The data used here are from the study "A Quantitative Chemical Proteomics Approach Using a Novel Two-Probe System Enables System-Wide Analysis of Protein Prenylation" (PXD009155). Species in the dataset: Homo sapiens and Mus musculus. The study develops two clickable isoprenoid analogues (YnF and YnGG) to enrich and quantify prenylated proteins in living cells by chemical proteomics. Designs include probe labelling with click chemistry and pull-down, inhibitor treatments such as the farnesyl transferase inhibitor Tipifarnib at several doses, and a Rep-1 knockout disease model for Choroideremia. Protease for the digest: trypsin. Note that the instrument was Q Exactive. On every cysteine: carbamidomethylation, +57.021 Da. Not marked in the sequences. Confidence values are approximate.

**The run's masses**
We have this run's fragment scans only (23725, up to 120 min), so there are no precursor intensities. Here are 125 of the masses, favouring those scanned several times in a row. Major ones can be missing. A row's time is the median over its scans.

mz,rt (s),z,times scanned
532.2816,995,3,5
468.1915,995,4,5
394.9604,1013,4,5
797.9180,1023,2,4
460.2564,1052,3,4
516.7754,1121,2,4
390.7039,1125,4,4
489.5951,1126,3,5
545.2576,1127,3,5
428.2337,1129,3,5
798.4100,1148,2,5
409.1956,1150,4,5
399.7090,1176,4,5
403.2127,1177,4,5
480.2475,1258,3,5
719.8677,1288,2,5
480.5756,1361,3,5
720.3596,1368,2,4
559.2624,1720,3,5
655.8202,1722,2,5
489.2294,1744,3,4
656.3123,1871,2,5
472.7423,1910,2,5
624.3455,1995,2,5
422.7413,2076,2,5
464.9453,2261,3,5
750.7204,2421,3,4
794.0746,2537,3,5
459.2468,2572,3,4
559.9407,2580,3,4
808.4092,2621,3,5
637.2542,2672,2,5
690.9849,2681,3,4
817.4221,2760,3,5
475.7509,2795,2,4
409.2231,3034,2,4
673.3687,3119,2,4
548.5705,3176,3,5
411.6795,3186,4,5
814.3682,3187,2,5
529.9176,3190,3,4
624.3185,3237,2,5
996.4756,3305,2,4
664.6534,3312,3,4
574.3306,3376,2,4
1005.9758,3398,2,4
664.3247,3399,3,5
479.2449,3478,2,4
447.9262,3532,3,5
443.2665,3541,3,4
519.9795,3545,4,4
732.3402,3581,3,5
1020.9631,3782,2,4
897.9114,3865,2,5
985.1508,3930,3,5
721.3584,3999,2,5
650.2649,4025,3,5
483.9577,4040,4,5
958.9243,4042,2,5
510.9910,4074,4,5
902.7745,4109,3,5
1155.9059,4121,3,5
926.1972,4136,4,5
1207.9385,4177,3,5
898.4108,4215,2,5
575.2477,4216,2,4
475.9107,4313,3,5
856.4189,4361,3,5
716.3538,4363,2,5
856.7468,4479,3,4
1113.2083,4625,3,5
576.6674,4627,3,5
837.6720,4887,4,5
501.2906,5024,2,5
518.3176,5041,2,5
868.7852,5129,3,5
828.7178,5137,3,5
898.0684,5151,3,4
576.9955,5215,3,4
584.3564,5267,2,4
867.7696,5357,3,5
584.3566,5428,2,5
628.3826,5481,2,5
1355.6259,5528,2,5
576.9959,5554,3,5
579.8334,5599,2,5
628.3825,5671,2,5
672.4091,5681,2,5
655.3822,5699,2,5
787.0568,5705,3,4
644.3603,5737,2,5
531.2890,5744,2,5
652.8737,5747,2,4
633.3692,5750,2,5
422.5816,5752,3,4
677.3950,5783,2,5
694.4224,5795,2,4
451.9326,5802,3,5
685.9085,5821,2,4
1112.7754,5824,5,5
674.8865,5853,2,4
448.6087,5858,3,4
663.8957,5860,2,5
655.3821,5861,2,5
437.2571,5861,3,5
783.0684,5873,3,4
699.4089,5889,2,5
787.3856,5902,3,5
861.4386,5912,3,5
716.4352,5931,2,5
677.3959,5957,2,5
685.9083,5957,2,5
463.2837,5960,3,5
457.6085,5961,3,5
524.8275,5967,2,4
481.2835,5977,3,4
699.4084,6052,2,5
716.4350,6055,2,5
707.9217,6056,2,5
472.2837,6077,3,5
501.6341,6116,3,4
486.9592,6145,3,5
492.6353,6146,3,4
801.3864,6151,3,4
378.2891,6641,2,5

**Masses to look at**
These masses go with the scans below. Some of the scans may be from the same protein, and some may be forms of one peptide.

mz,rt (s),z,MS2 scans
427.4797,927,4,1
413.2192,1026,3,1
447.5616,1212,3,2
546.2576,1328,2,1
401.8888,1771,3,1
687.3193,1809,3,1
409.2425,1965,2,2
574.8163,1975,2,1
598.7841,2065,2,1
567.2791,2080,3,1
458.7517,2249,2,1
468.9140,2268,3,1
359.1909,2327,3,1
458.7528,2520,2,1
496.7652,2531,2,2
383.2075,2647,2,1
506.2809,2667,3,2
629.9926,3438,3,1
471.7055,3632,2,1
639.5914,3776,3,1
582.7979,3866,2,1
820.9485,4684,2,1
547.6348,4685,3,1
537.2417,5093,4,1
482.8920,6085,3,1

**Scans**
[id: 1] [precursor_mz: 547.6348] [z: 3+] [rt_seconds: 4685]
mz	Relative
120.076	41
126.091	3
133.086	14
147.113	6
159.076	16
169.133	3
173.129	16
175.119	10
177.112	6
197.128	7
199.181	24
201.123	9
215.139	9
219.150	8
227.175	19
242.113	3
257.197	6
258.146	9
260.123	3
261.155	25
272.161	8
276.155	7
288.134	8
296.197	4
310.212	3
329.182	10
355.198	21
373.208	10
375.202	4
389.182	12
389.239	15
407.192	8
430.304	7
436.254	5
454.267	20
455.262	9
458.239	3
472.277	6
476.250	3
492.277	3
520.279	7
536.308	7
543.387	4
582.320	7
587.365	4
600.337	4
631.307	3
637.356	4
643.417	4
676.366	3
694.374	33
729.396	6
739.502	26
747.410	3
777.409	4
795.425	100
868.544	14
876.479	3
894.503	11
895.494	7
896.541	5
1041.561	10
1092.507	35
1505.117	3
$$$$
Assignments: 147.11 y1+, 159.08 b2+, 173.13 int. TV-CO, 197.13 int. LT-H2O, 201.12 int. TV, 215.14 int. LT, 242.11 int. TGT-H2O, 258.15 y2-H2O+, 260.12 int. TGT, 272.16 b3+, 276.16 y2+, 329.18 int. TVQ, 355.20 b4-H2O+, 373.21 b4+, 375.20 int. VQF, 389.24 y3+, 407.19 int. TGTF, 454.27 b5-H2O+, 472.28 b5+, 476.25 int. TVQF, 536.31 y4+, 582.32 b6-H2O+, 600.34 b6+, 637.36 y5+, 676.37 y6-H2O+, 694.37 y6+, 729.40 b7-H2O+, 747.41 b7+, 777.41 y7-H2O+, 795.43 y7+, 876.48 y8-H2O+, 1041.56 y9+
Leading candidate: SALTVQFVTGTFIEK
Chance of being right: 0.99

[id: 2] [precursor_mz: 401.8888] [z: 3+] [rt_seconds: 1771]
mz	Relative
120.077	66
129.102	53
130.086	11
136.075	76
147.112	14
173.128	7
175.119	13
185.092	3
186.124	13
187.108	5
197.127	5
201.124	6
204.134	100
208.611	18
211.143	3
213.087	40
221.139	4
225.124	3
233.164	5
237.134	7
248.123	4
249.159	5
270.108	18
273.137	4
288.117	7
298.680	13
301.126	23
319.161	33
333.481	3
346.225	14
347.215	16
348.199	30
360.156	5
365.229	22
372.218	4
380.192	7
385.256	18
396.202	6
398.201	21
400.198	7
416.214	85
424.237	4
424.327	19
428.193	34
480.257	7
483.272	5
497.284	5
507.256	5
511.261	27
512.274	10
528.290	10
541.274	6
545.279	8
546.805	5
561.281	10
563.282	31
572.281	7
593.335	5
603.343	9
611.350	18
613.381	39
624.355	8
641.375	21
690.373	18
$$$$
Assignments: 129.10 y1-H2O+, 130.09 y1-NH3+, 136.08 imm. Y, 147.11 y1+, 185.09 int. PD-CO, 186.12 y2-H2O+, 187.11 y2-NH3+, 204.13 y2+, 208.61 y4++, 211.14 b2-NH3+, 213.09 int. PD, 237.13 int. VH, 270.11 int. PDG, 273.14 y5-H2O++, 319.16 y3+, 347.22 b3-H2O+, 348.20 b3-NH3+, 360.16 int. FPD, 365.23 b3+, 398.20 y4-H2O+, 400.20 int. VHY, 416.21 y4+, 511.26 b4-NH3+, 528.29 b4+, 561.28 int. HYLF, 563.28 y5+, 613.38 a5+, 624.36 b5-NH3+, 641.38 b5+
Leading candidate: KVHYLFPDGK
Chance of being right: 0.99

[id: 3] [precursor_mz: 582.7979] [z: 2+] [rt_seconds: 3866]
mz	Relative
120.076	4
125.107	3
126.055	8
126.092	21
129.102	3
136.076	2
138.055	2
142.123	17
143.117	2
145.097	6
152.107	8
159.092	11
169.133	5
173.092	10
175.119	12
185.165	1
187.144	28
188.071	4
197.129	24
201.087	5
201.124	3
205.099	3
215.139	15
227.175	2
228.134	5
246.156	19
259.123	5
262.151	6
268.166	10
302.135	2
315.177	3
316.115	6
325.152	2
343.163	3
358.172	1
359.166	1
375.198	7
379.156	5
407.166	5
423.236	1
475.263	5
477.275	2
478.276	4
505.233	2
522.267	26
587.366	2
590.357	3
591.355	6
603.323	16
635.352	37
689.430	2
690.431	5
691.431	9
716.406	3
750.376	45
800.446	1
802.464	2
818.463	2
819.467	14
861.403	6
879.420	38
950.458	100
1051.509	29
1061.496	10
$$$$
Assignments: 145.10 int. TA-CO, 173.09 int. TA, 175.12 y1+, 187.14 a2+, 197.13 b2-H2O+, 201.09 int. AE, 215.14 b2+, 246.16 y2+, 268.17 b3-H2O+, 302.14 int. TAE, 316.12 int. AED, 358.17 y3-NH3+, 375.20 y3+, 505.23 int. EDLF, 522.27 y4+, 635.35 y5+, 750.38 y6+, 861.40 y7-H2O+, 879.42 y7+, 950.46 y8+, 1051.51 y9+
Leading candidate: LTAEDLFEAR
Chance of being right: 0.99

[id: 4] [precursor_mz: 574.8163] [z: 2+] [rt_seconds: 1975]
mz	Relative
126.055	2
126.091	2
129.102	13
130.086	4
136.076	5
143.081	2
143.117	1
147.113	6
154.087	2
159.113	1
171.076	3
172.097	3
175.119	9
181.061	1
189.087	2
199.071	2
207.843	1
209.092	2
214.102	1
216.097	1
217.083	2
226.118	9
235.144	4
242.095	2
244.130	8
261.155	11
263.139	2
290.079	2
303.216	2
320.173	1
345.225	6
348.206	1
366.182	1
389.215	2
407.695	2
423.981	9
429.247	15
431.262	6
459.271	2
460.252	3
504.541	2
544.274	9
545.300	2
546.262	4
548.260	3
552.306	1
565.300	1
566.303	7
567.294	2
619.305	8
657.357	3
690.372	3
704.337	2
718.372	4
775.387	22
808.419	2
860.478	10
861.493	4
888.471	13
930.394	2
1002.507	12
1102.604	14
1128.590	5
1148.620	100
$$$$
Assignments: 129.10 y1-H2O+, 130.09 y1-NH3+, 136.08 imm. Y, 147.11 y1+, 244.13 y2-NH3+, 261.16 y2+, 320.17 b2+, 431.26 y4+, 548.26 b4+, 566.30 precursor-NH3++, 619.31 b5+, 690.37 a6+, 718.37 b6+, 775.39 b7+, 860.48 a8+, 888.47 b8+, 1002.51 b9+, 1148.62 precursor+
Leading candidate: RYPMAVGLNK
Chance of being right: 0.99

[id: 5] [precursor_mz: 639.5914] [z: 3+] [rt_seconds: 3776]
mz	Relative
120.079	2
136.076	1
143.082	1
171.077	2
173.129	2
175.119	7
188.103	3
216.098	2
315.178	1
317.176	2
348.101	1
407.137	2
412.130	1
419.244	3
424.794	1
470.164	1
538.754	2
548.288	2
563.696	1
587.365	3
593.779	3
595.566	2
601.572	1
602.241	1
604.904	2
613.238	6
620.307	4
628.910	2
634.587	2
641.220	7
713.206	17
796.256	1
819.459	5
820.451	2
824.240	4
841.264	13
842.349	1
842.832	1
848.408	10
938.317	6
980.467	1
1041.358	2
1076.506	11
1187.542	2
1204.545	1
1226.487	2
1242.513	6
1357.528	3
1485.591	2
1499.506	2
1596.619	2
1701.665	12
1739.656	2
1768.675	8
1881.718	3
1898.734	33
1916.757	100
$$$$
Assignments: 175.12 y1+, 188.10 a2+, 216.10 b2+, 419.24 y3+, 538.75 y9++, 548.29 y4+, 593.78 y10-H2O++, 601.57 y15+++, 713.21 b6+, 824.24 b7-NH3+, 841.26 b7+, 842.83 y14-NH3++, 848.41 y7+, 938.32 b8+, 1076.51 y9+, 1187.54 y10-NH3+, 1357.53 y11+, 1485.59 y12+, 1596.62 y13-H2O+, 1701.67 y14+, 1916.76 precursor+
Leading candidate: NTSEQDQPMGGWEMIR with a calcium ion in place of two protons (+37.947 Da) (unlocalised)
Chance of being right: 0.90

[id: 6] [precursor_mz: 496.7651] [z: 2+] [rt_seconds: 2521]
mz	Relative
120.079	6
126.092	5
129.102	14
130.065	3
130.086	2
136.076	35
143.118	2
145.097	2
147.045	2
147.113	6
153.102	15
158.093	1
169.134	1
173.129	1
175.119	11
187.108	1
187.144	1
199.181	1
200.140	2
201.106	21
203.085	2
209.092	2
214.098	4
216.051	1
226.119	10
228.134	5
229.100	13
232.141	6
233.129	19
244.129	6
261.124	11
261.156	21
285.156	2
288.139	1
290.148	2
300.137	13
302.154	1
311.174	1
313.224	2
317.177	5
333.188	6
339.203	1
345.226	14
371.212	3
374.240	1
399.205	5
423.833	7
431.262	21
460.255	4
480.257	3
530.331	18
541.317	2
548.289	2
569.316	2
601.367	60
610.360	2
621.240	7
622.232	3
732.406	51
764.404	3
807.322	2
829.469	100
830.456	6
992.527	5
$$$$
Compared with scan 4, this peptide measures about 156.10 Da lighter. Recurring here: that scan's y1+, y2+ and y4+.
Assignments: 129.10 y1-H2O+, 130.09 y1-NH3+, 136.08 imm. Y, 147.11 y1+, 200.14 int. LN-CO, 201.11 int. PM-CO, 203.09 int. MA, 228.13 int. LN, 229.10 int. PM, 233.13 a2+, 244.13 y2-NH3+, 261.12 b2+, 261.16 y2+, 285.16 int. GLN, 300.14 int. PMA, 302.15 int. MAV, 374.24 y3+, 399.21 int. PMAV, 431.26 y4+, 530.33 y5+, 569.32 int. PMAVGL, 601.37 y6+, 732.41 y7+, 829.47 y8+, 992.53 precursor+
Leading candidate: YPMAVGLNK
Chance of being right: 0.99

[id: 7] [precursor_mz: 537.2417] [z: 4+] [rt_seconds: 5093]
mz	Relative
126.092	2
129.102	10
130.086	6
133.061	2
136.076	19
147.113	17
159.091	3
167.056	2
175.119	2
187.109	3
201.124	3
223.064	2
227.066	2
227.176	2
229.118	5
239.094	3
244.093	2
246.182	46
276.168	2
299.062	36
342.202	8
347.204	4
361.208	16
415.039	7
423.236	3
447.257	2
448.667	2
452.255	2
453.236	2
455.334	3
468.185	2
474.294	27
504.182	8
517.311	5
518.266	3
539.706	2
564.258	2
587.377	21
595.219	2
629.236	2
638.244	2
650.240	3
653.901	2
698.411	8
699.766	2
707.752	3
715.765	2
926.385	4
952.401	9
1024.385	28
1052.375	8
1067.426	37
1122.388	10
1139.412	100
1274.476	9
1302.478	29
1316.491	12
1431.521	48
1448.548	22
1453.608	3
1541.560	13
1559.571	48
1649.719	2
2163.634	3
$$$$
Assignments: 129.10 y1-H2O+, 130.09 y1-NH3+, 136.08 imm. Y, 147.11 y1+, 201.12 int. LD-CO, 227.18 int. LL, 229.12 int. LD, 246.18 y2+, 342.20 int. LLD, 361.21 y3+, 474.29 y4+, 587.38 y5+, 698.41 y6-NH3+, 1024.39 b8+, 1122.39 b9-NH3+, 1139.41 b9+, 1274.48 a10+, 1302.48 b10+, 1431.52 b11+, 1541.56 b12-H2O+, 1559.57 b12+
Leading candidate: DQMQQQLNDYEQLLDVK plus a calcium ion in place of two protons (+37.947 Da), site not determined
Chance of being right: 0.90

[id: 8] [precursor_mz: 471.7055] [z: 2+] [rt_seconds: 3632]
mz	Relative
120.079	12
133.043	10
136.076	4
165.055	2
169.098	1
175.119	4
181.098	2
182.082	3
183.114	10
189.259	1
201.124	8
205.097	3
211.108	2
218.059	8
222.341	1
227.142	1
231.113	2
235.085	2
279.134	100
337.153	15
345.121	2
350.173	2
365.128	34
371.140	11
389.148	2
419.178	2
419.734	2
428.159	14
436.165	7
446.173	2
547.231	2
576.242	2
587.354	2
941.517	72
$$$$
Assignments: 120.08 imm. F, 133.04 imm. C(cam), 136.08 imm. Y, 169.10 int. AP, 182.08 y1+, 201.12 a2+, 205.10 int. GF, 211.11 b2-H2O+, 218.06 int. CG, 279.13 y2+, 350.17 y3+, 365.13 int. CGF, 371.14 b3-H2O+, 389.15 b3+, 428.16 b4-H2O+, 436.17 int. CGFA, 446.17 b4+
Leading candidate: EVCGFAPY
Chance of being right: 0.99

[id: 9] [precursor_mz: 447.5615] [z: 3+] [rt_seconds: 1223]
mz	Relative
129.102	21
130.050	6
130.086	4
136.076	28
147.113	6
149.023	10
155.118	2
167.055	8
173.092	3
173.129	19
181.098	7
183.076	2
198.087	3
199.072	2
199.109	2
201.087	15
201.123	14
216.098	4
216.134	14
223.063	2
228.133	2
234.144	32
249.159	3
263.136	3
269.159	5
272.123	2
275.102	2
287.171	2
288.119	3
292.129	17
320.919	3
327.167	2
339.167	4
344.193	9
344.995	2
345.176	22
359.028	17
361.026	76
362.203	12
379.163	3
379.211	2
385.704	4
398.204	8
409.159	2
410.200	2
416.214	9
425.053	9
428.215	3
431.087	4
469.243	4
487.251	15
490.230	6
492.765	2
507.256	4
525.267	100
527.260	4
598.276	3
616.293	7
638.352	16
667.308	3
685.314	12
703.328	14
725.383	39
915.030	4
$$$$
Assignments: 129.10 y1-H2O+, 130.09 y1-NH3+, 136.08 imm. Y, 147.11 y1+, 173.09 y3-NH3++, 173.13 int. SL-CO, 183.08 int. AE-H2O, 198.09 int. QS-H2O, 199.11 b2-NH3+, 201.09 int. AE, 201.12 int. SL, 216.10 int. QS, 216.13 b2+, 234.14 y2+, 263.14 y4++, 269.16 b3-H2O+, 272.12 int. AEA, 287.17 b3+, 288.12 int. AES, 292.13 int. YQ, 344.19 y3-H2O+, 345.18 y3-NH3+, 362.20 y3+, 379.16 int. YQS, 398.20 b4-H2O+, 416.21 b4+, 469.24 b5-H2O+, 487.25 b5+, 507.26 y4-H2O+, 525.27 y4+, 616.29 b6+, 638.35 y5+, 685.31 b7-H2O+, 703.33 b7+, 725.38 y6+
Leading candidate: SKAEAESLYQSK
Chance of being right: 0.99

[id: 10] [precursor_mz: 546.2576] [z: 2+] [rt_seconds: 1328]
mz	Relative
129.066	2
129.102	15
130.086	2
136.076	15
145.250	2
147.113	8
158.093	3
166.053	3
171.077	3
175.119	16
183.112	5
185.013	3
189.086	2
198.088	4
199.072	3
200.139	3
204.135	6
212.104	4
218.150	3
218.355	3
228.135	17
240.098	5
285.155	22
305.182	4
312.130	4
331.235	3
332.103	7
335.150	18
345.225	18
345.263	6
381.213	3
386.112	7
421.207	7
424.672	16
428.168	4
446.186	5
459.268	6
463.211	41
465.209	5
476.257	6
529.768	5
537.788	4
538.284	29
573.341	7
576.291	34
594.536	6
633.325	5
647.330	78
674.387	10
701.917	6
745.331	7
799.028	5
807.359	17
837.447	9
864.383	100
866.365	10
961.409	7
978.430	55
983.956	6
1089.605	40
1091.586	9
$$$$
Assignments: 158.09 y1-NH3+, 175.12 y1+, 200.14 a2+, 228.14 b2+, 285.16 b3+, 332.10 int. NGC, 335.15 y2+, 446.19 y3-NH3+, 463.21 y3+, 576.29 y4+, 647.33 y5+, 807.36 y6+, 864.38 y7+, 961.41 y8-NH3+, 978.43 y8+
Leading candidate: INGCAIQCR
Chance of being right: 0.99

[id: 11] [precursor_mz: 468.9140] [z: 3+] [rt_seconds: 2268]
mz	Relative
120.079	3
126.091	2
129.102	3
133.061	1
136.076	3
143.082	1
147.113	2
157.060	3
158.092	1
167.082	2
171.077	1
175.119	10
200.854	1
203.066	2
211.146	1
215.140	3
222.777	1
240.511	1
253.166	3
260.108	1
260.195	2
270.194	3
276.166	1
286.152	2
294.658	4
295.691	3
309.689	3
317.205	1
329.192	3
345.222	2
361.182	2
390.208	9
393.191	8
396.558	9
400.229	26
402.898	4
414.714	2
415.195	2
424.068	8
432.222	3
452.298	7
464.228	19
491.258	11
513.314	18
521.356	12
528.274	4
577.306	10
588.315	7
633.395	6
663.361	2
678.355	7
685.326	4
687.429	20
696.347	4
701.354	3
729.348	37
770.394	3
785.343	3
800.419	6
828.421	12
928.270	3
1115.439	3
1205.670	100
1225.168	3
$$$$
Assignments: 158.09 y1-NH3+, 175.12 y1+, 286.15 b2+, 329.19 y3-CH4SO+, 393.19 y3+, 400.23 y4-CH4SO+, 414.71 b7++, 415.20 b3+, 464.23 y4+, 513.31 y5-CH4SO+, 528.27 b4+, 577.31 y5+, 701.35 a6+, 729.35 b6+, 828.42 b7+
Leading candidate: REELSNVLAAM(+15.99)R
Chance of being right: 0.99

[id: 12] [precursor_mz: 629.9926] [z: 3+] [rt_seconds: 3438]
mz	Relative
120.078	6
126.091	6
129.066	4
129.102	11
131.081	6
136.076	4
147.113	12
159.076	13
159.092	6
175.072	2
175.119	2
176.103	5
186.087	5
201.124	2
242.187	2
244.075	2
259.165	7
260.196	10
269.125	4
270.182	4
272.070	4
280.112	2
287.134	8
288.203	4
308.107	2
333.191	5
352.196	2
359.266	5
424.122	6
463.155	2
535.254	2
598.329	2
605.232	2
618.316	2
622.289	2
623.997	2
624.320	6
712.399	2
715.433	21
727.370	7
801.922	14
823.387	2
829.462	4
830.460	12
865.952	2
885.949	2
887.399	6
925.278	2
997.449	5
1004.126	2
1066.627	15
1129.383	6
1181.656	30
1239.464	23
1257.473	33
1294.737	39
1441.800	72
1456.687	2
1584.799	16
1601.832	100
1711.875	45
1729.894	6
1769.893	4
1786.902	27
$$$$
Assignments: 129.10 y1-H2O+, 131.08 a2+, 136.08 imm. Y, 147.11 y1+, 159.08 b2+, 186.09 int. GQ, 242.19 y2-H2O+, 260.20 y2+, 269.13 b3-H2O+, 287.13 b3+, 624.32 precursor-NH3+++, 1584.80 y13-NH3+, 1601.83 y13+, 1711.88 y14-H2O+, 1729.89 y14+, 1769.89 y15-NH3+, 1786.90 y15+
Leading candidate: TGQYSGIYDCAK(+43.01)KILK
Chance of being right: 0.20
Alternatives: TGQYSGIYDCAKK(+43.01)ILK (prob. 0.15)

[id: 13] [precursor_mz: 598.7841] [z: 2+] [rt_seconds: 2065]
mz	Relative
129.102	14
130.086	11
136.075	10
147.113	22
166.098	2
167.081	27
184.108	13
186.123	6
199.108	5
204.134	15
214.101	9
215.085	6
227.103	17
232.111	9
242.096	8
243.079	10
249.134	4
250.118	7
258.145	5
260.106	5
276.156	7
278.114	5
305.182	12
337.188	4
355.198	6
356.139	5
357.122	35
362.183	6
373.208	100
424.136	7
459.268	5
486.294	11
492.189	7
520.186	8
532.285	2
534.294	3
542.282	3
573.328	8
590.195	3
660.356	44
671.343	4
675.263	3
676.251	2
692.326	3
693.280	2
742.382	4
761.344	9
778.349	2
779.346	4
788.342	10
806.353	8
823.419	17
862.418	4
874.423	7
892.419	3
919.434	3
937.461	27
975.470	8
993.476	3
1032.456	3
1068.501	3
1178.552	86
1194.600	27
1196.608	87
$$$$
Assignments: 129.10 y1-H2O+, 130.09 y1-NH3+, 136.08 imm. Y, 147.11 y1+, 199.11 int. PE-CO, 227.10 int. PE, 232.11 a2+, 242.10 b2-H2O+, 243.08 b2-NH3+, 250.12 int. NY-CO, 258.15 y2-H2O+, 260.11 b2+, 276.16 y2+, 278.11 int. NY, 355.20 y3-H2O+, 356.14 b3-H2O+, 357.12 b3-NH3+, 373.21 y3+, 486.29 y4+, 520.19 b4-NH3+, 573.33 y5+, 660.36 y6+, 806.35 b7-H2O+, 823.42 y7+, 937.46 y8+, 1068.50 y9+
Leading candidate: QMNYSSLPEK
Chance of being right: 0.99

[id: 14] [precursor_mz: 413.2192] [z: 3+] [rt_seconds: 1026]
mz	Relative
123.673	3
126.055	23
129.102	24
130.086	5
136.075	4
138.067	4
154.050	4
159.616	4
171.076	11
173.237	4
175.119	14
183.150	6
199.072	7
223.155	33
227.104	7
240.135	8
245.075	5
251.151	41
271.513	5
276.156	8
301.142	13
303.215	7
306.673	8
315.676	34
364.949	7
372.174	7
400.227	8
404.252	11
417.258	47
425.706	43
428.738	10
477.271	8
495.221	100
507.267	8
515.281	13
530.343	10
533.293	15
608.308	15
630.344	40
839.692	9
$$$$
Assignments: 129.10 y1-H2O+, 130.09 y1-NH3+, 223.16 a2+, 227.10 int. PE, 245.08 int. ED, 251.15 b2+, 276.16 y2+, 306.67 y5-H2O++, 315.68 y5++, 404.25 y3+, 495.22 b4+, 515.28 y4-H2O+, 533.29 y4+, 608.31 b5+, 630.34 y5+
Leading candidate: HIEDLPEKEK
Chance of being right: 0.99

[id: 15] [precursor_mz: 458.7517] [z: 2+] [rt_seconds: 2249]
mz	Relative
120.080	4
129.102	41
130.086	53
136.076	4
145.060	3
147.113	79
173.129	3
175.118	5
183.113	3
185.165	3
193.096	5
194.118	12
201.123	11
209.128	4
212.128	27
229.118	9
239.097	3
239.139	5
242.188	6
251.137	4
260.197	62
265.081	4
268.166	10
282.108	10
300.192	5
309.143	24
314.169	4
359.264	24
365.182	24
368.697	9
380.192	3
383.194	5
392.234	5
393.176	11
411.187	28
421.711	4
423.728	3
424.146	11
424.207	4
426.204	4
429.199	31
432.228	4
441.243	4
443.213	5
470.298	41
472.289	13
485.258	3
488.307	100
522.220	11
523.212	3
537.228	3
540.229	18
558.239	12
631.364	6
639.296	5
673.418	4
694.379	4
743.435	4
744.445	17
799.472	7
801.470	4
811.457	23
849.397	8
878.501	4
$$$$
Assignments: 129.10 y1-H2O+, 130.09 y1-NH3+, 147.11 y1+, 173.13 a2+, 183.11 b2-H2O+, 201.12 b2+, 229.12 int. EV, 242.19 y2-H2O+, 260.20 y2+, 314.17 b3+, 359.26 y3+, 411.19 b4-H2O+, 429.20 b4+, 470.30 y4-H2O+, 488.31 y4+, 540.23 b5-H2O+, 558.24 b5+, 639.30 b6-H2O+
Leading candidate: VTP(+15.99)DEVIK
Chance of being right: 0.90

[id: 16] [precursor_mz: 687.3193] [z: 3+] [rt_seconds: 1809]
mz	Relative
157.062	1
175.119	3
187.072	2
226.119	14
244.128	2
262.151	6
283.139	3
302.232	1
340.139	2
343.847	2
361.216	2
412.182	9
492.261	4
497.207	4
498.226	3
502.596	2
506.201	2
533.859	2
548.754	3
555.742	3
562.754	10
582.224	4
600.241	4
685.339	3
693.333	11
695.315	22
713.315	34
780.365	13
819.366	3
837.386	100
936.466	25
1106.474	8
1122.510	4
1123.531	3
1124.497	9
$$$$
Assignments: 175.12 y1+, 187.07 int. GE, 226.12 int. PQ, 244.13 int. VGS, 262.15 y2+, 283.14 int. PQG, 361.22 y3+, 412.18 int. PQGE, 492.26 y4+, 498.23 b11++, 562.75 b12++, 582.22 b7-H2O+, 600.24 b7+, 693.33 y6+, 695.32 b8-H2O+, 713.32 b8+, 780.37 y7+, 819.37 y8-H2O+, 837.39 y8+, 936.47 y9+, 1106.47 b12-H2O+, 1122.51 y11+, 1124.50 b12+
Leading candidate: GSSSHGSIPQGEVGSSNMVSR
Chance of being right: 0.99

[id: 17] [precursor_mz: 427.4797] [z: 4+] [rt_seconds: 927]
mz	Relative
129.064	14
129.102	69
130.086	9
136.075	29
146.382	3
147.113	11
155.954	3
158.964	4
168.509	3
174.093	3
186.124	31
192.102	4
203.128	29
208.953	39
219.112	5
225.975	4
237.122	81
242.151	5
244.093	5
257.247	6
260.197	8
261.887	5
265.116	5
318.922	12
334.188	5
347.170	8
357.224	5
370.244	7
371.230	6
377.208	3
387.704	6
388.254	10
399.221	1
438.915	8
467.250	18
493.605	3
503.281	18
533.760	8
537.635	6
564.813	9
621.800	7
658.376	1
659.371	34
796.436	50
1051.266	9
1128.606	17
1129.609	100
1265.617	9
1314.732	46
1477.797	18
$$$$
Assignments: 129.06 b2+, 129.10 y1-H2O+, 130.09 y1-NH3+, 136.08 imm. Y, 147.11 y1+, 186.12 int. GK, 237.12 int. TY-CO, 242.15 int. QL, 244.09 int. N(+0.98)Q, 260.20 y2+, 265.12 int. TY, 334.19 int. PVH, 370.24 y3-H2O+, 371.23 y3-NH3+, 377.21 y10+++, 387.70 b8++, 388.25 y3+, 438.92 y12+++, 467.25 y8++, 503.28 y4+, 659.37 y6+, 796.44 y7+, 1129.61 y10+, 1314.73 y12+, 1477.80 y13+
Leading candidate: GATYGKPVHHGVN(+0.98)QLK
Chance of being right: 0.99

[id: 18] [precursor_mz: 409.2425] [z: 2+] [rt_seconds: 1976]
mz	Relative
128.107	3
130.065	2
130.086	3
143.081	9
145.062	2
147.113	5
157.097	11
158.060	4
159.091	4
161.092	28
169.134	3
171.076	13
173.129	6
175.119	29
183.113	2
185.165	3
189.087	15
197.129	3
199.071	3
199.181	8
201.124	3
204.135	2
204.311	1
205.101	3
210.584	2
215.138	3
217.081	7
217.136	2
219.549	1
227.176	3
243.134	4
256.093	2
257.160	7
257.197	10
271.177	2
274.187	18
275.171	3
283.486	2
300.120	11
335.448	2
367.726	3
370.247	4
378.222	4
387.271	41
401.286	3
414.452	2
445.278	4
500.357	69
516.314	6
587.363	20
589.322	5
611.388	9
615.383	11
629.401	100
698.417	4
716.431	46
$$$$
Assignments: 161.09 a2+, 171.08 b2-H2O+, 175.12 y1+, 189.09 b2+, 199.07 int. SE-H2O, 199.18 int. LL-CO, 215.14 int. EL-CO, 217.08 int. SE, 227.18 int. LL, 243.13 int. EL, 257.16 y2-NH3+, 274.19 y2+, 300.12 b3-H2O+, 370.25 y3-NH3+, 387.27 y3+, 500.36 y4+, 611.39 y5-H2O+, 629.40 y5+, 698.42 y6-H2O+, 716.43 y6+
Leading candidate: TSELLVR
Chance of being right: 0.99

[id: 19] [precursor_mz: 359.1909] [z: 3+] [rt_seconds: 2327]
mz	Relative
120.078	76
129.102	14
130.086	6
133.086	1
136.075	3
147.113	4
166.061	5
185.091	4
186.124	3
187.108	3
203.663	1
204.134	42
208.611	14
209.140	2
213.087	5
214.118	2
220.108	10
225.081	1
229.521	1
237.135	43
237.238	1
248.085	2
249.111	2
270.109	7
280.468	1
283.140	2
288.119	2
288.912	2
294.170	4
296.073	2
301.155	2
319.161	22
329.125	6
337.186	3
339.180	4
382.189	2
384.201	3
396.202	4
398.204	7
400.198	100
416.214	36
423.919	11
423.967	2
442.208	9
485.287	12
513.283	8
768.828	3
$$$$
Compared with scan 2, this peptide measures about 128.09 Da lighter. Recurring here: that scan's y1+, y2+, y3+, y4+ and y4++. Moved by the same mass: that scan's b3+ to 237.14 (b2+ here), b4+ to 400.20 (b3+ here), b5+ to 513.28 (b4+ here).
Assignments: 129.10 y1-H2O+, 130.09 y1-NH3+, 136.08 imm. Y, 147.11 y1+, 185.09 int. PD-CO, 186.12 y2-H2O+, 187.11 y2-NH3+, 204.13 y2+, 208.61 y4++, 209.14 a2+, 213.09 int. PD, 237.14 b2+, 270.11 int. PDG, 319.16 y3+, 382.19 b3-H2O+, 398.20 y4-H2O+, 400.20 b3+, 416.21 y4+, 485.29 a4+, 513.28 b4+
Leading candidate: VHYLFPDGK
Chance of being right: 0.99

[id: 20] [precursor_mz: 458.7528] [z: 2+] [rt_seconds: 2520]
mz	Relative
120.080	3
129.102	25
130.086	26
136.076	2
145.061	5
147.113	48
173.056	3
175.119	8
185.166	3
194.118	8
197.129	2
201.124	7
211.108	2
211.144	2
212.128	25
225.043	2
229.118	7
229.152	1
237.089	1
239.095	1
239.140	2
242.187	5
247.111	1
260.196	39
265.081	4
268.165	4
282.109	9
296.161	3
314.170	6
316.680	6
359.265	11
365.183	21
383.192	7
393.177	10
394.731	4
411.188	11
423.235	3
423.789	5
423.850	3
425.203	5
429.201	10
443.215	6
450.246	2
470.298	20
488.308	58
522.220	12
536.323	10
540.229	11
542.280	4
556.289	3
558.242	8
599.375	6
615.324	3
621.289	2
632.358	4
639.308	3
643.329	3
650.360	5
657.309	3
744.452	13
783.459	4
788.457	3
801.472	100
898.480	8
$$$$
Same precursor as scan 15, but 5 min later. Recurring here: that scan's b2+, b3+, b4+, b5+, y1+, y2+, y3+ and y4+.
Assignments: 129.10 y1-H2O+, 130.09 y1-NH3+, 147.11 y1+, 201.12 b2+, 211.11 int. EV-H2O, 229.12 int. EV, 242.19 y2-H2O+, 260.20 y2+, 296.16 b3-H2O+, 314.17 b3+, 359.27 y3+, 411.19 b4-H2O+, 429.20 b4+, 470.30 y4-H2O+, 488.31 y4+, 540.23 b5-H2O+, 558.24 b5+, 657.31 b6+
Leading candidate: VTP(+15.99)DEVIK
Chance of being right: 0.90

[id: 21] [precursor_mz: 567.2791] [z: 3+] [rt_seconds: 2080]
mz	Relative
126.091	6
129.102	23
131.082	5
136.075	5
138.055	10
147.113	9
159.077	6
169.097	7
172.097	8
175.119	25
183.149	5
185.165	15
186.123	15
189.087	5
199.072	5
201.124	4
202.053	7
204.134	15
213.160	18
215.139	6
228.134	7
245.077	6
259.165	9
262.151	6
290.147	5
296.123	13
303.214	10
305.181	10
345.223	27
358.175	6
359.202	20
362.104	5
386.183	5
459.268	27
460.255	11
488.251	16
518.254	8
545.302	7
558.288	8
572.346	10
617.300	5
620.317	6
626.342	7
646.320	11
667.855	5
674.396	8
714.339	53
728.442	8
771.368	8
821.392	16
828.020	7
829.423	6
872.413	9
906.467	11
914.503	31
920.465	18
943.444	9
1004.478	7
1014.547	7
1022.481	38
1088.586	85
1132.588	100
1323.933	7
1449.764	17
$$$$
Assignments: 131.08 a2+, 159.08 b2+, 175.12 y1+, 262.15 y2+, 359.20 y3+, 386.18 y7++, 488.25 y4+, 617.30 y5+, 714.34 y6+, 771.37 y7+, 872.41 y8+, 943.44 y9+, 1022.48 y10-H2O+
Leading candidate: GTSTELAPATGPEEPSR
Chance of being right: 0.90

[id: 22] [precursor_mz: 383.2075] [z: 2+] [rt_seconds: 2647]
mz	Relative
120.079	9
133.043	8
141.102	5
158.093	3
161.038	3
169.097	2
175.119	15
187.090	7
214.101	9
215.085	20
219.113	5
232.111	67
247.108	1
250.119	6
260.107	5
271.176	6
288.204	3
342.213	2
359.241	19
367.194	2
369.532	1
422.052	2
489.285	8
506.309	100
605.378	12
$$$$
Assignments: 120.08 imm. F, 158.09 y1-NH3+, 175.12 y1+, 219.11 int. FA, 232.11 a3+, 260.11 b3+, 271.18 y2-NH3+, 288.20 y2+, 342.21 y3-NH3+, 359.24 y3+, 489.29 y4-NH3+, 506.31 y4+
Leading candidate: AGMFAIR
Chance of being right: 0.95

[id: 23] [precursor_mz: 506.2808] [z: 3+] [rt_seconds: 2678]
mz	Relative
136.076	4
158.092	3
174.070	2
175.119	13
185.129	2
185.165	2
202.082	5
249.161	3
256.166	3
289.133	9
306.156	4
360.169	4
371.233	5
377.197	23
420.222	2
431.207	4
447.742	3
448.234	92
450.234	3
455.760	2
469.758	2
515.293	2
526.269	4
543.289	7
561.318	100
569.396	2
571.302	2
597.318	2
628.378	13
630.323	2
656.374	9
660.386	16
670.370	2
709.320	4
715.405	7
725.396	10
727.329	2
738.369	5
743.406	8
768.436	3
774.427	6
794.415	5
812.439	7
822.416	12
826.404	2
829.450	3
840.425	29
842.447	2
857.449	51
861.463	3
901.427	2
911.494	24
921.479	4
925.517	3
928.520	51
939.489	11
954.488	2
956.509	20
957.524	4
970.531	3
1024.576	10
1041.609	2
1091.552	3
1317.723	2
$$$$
Assignments: 158.09 y1-NH3+, 175.12 y1+, 185.13 int. LA, 202.08 int. SN, 256.17 int. LAA, 289.13 y2-NH3+, 306.16 y2+, 360.17 y3-NH3+, 377.20 y3+, 420.22 b7-H2O++, 431.21 y4-NH3+, 448.23 y4+, 469.76 b8-H2O++, 515.29 a4+, 543.29 b4+, 561.32 y5+, 628.38 a5+, 656.37 b5+, 660.39 y6+, 715.41 a6+, 725.40 b6-H2O+, 743.41 b6+, 774.43 y7+, 829.45 a7+, 840.43 b7-NH3+, 857.45 b7+, 861.46 y8+, 928.52 a8+, 939.49 b8-NH3+, 956.51 b8+, 957.52 y9-NH3+
Leading candidate: KREELSNVLAAMR
Chance of being right: 0.99

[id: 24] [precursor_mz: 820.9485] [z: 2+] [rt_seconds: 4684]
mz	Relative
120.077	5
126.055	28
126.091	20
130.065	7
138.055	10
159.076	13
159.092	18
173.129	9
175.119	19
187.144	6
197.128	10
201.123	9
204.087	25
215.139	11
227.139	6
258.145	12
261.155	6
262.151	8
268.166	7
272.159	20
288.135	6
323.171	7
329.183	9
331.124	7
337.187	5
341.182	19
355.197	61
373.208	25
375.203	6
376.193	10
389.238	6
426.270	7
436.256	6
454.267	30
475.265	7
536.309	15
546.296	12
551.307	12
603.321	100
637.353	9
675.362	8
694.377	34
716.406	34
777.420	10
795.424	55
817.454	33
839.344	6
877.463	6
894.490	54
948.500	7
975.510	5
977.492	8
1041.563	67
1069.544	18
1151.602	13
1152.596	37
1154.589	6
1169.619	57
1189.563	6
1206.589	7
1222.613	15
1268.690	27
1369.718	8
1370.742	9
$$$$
Same neutral mass as scan 1, in a different charge state and at about the same time. The peaks in common include that scan's b3+, b4+, y3+, y4+, y5+, y6+, y7+ and y9+.
Assignments: 159.08 b2+, 173.13 int. TV-CO, 187.14 int. LT-CO, 197.13 int. LT-H2O, 201.12 int. TV, 215.14 int. LT, 258.15 y2-H2O+, 272.16 b3+, 329.18 int. TVQ, 355.20 b4-H2O+, 373.21 b4+, 375.20 int. VQF, 389.24 y3+, 454.27 b5-H2O+, 536.31 y4+, 637.35 y5+, 694.38 y6+, 777.42 y14++, 795.42 y7+, 877.46 y8-NH3+, 894.49 y8+, 1041.56 y9+, 1151.60 y10-H2O+, 1152.60 y10-NH3+, 1169.62 y10+, 1268.69 y11+, 1369.72 y12+
Leading candidate: SALTVQFVTGTFIEK
Chance of being right: 0.99

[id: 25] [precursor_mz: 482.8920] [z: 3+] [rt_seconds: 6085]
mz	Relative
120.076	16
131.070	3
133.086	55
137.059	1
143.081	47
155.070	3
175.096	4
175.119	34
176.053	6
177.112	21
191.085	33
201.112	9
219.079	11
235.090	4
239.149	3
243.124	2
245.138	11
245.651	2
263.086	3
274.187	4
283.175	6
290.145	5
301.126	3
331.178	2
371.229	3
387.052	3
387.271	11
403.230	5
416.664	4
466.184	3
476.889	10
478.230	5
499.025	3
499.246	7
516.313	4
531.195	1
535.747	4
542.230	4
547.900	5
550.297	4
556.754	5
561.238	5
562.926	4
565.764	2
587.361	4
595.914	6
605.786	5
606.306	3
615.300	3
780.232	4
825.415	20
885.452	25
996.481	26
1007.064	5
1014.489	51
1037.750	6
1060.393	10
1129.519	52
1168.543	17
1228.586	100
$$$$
Assignments: 175.12 y1+, 191.09 a2+, 219.08 b2+, 274.19 y2+, 387.27 y3+, 476.89 precursor-H2O+++, 516.31 y4+, 556.75 y9-NH3++, 605.79 y10-H2O++, 996.48 y8-H2O+, 1014.49 y8+, 1060.39 b9+, 1129.52 y9+, 1228.59 y10+
Leading candidate: SMVDELFAEIVR plus a calcium ion in place of two protons (+37.947 Da), site not determined
Chance of being right: 0.90

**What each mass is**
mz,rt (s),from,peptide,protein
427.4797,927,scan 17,GATYGKPVHHGVN(+0.98)QLK,RPL15
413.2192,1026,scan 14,HIEDLPEKEK,GNG11
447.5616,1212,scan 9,SKAEAESLYQSK,"KRT1 (or a close relative), a contaminant"
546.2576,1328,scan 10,INGCAIQCR,PC
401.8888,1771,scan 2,KVHYLFPDGK,DPCD
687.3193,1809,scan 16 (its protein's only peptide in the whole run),GSSSHGSIPQGEVGSSNMVSR,RIC1 (rests on one peptide)
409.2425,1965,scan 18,TSELLVR,DPCD
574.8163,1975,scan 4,RYPMAVGLNK,RPL36
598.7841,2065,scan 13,QMNYSSLPEK,RAP2C
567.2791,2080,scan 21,GTSTELAPATGPEEPSR,PRICKLE3
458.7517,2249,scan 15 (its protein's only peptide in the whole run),VTP(+15.99)DEVIK,Efcab6 (rests on one peptide)
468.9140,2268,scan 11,REELSNVLAAM(+15.99)R,RPL36
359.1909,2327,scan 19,VHYLFPDGK,DPCD
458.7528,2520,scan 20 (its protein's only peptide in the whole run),VTP(+15.99)DEVIK,Efcab6 (rests on one peptide)
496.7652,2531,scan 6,YPMAVGLNK,RPL36
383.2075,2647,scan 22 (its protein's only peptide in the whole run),AGMFAIR,PSMC2 (or a close relative) (rests on one peptide)
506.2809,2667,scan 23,KREELSNVLAAMR,RPL36
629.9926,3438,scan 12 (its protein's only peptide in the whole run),TGQYSGIYDCAK(+43.01)KILK (only a guess),"SLC25A24, if the peptide is right (rests on one peptide)"
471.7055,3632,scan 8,EVCGFAPY,RPL36
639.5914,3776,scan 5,"NTSEQDQPMGGWEMIR plus a calcium ion in place of two protons (+37.947 Da), site not determined",LMNB1
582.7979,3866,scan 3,LTAEDLFEAR,PLEC
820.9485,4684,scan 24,SALTVQFVTGTFIEK,RAP2C (or a close relative)
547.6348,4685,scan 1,SALTVQFVTGTFIEK,RAP2C (or a close relative)
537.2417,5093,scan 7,DQMQQQLNDYEQLLDVK with a calcium ion in place of two protons (+37.947 Da); the site is not settled,LMNB1
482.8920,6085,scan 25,SMVDELFAEIVR with a calcium ion in place of two protons (+37.947 Da) (unlocalised),RAP2C

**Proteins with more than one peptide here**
- Scans 1, 13, 24 and 25: 3 peptides of Ras-related protein Rap-2c (RAP2C, Q9Y3L5). These scans cover residues 17-31 and 151-172 of its 183 residues. 1 of the peptides could also come from a close relative.
- Scans 2, 18 and 19: 3 peptides of Protein DPCD (DPCD, Q9BVM2). These scans cover residues 25-34 and 44-50 of its 203 residues.
- Scans 4, 6, 8, 11 and 23: 5 peptides of Large ribosomal subunit protein eL36 (RPL36, Q9Y3U8). These scans cover residues 4-13, 46-53 and 86-98 of its 105 residues.
- Scans 5 and 7: 2 peptides of Lamin-B1 (LMNB1, P20700). These scans cover residues 351-367 and 458-473 of its 586 residues.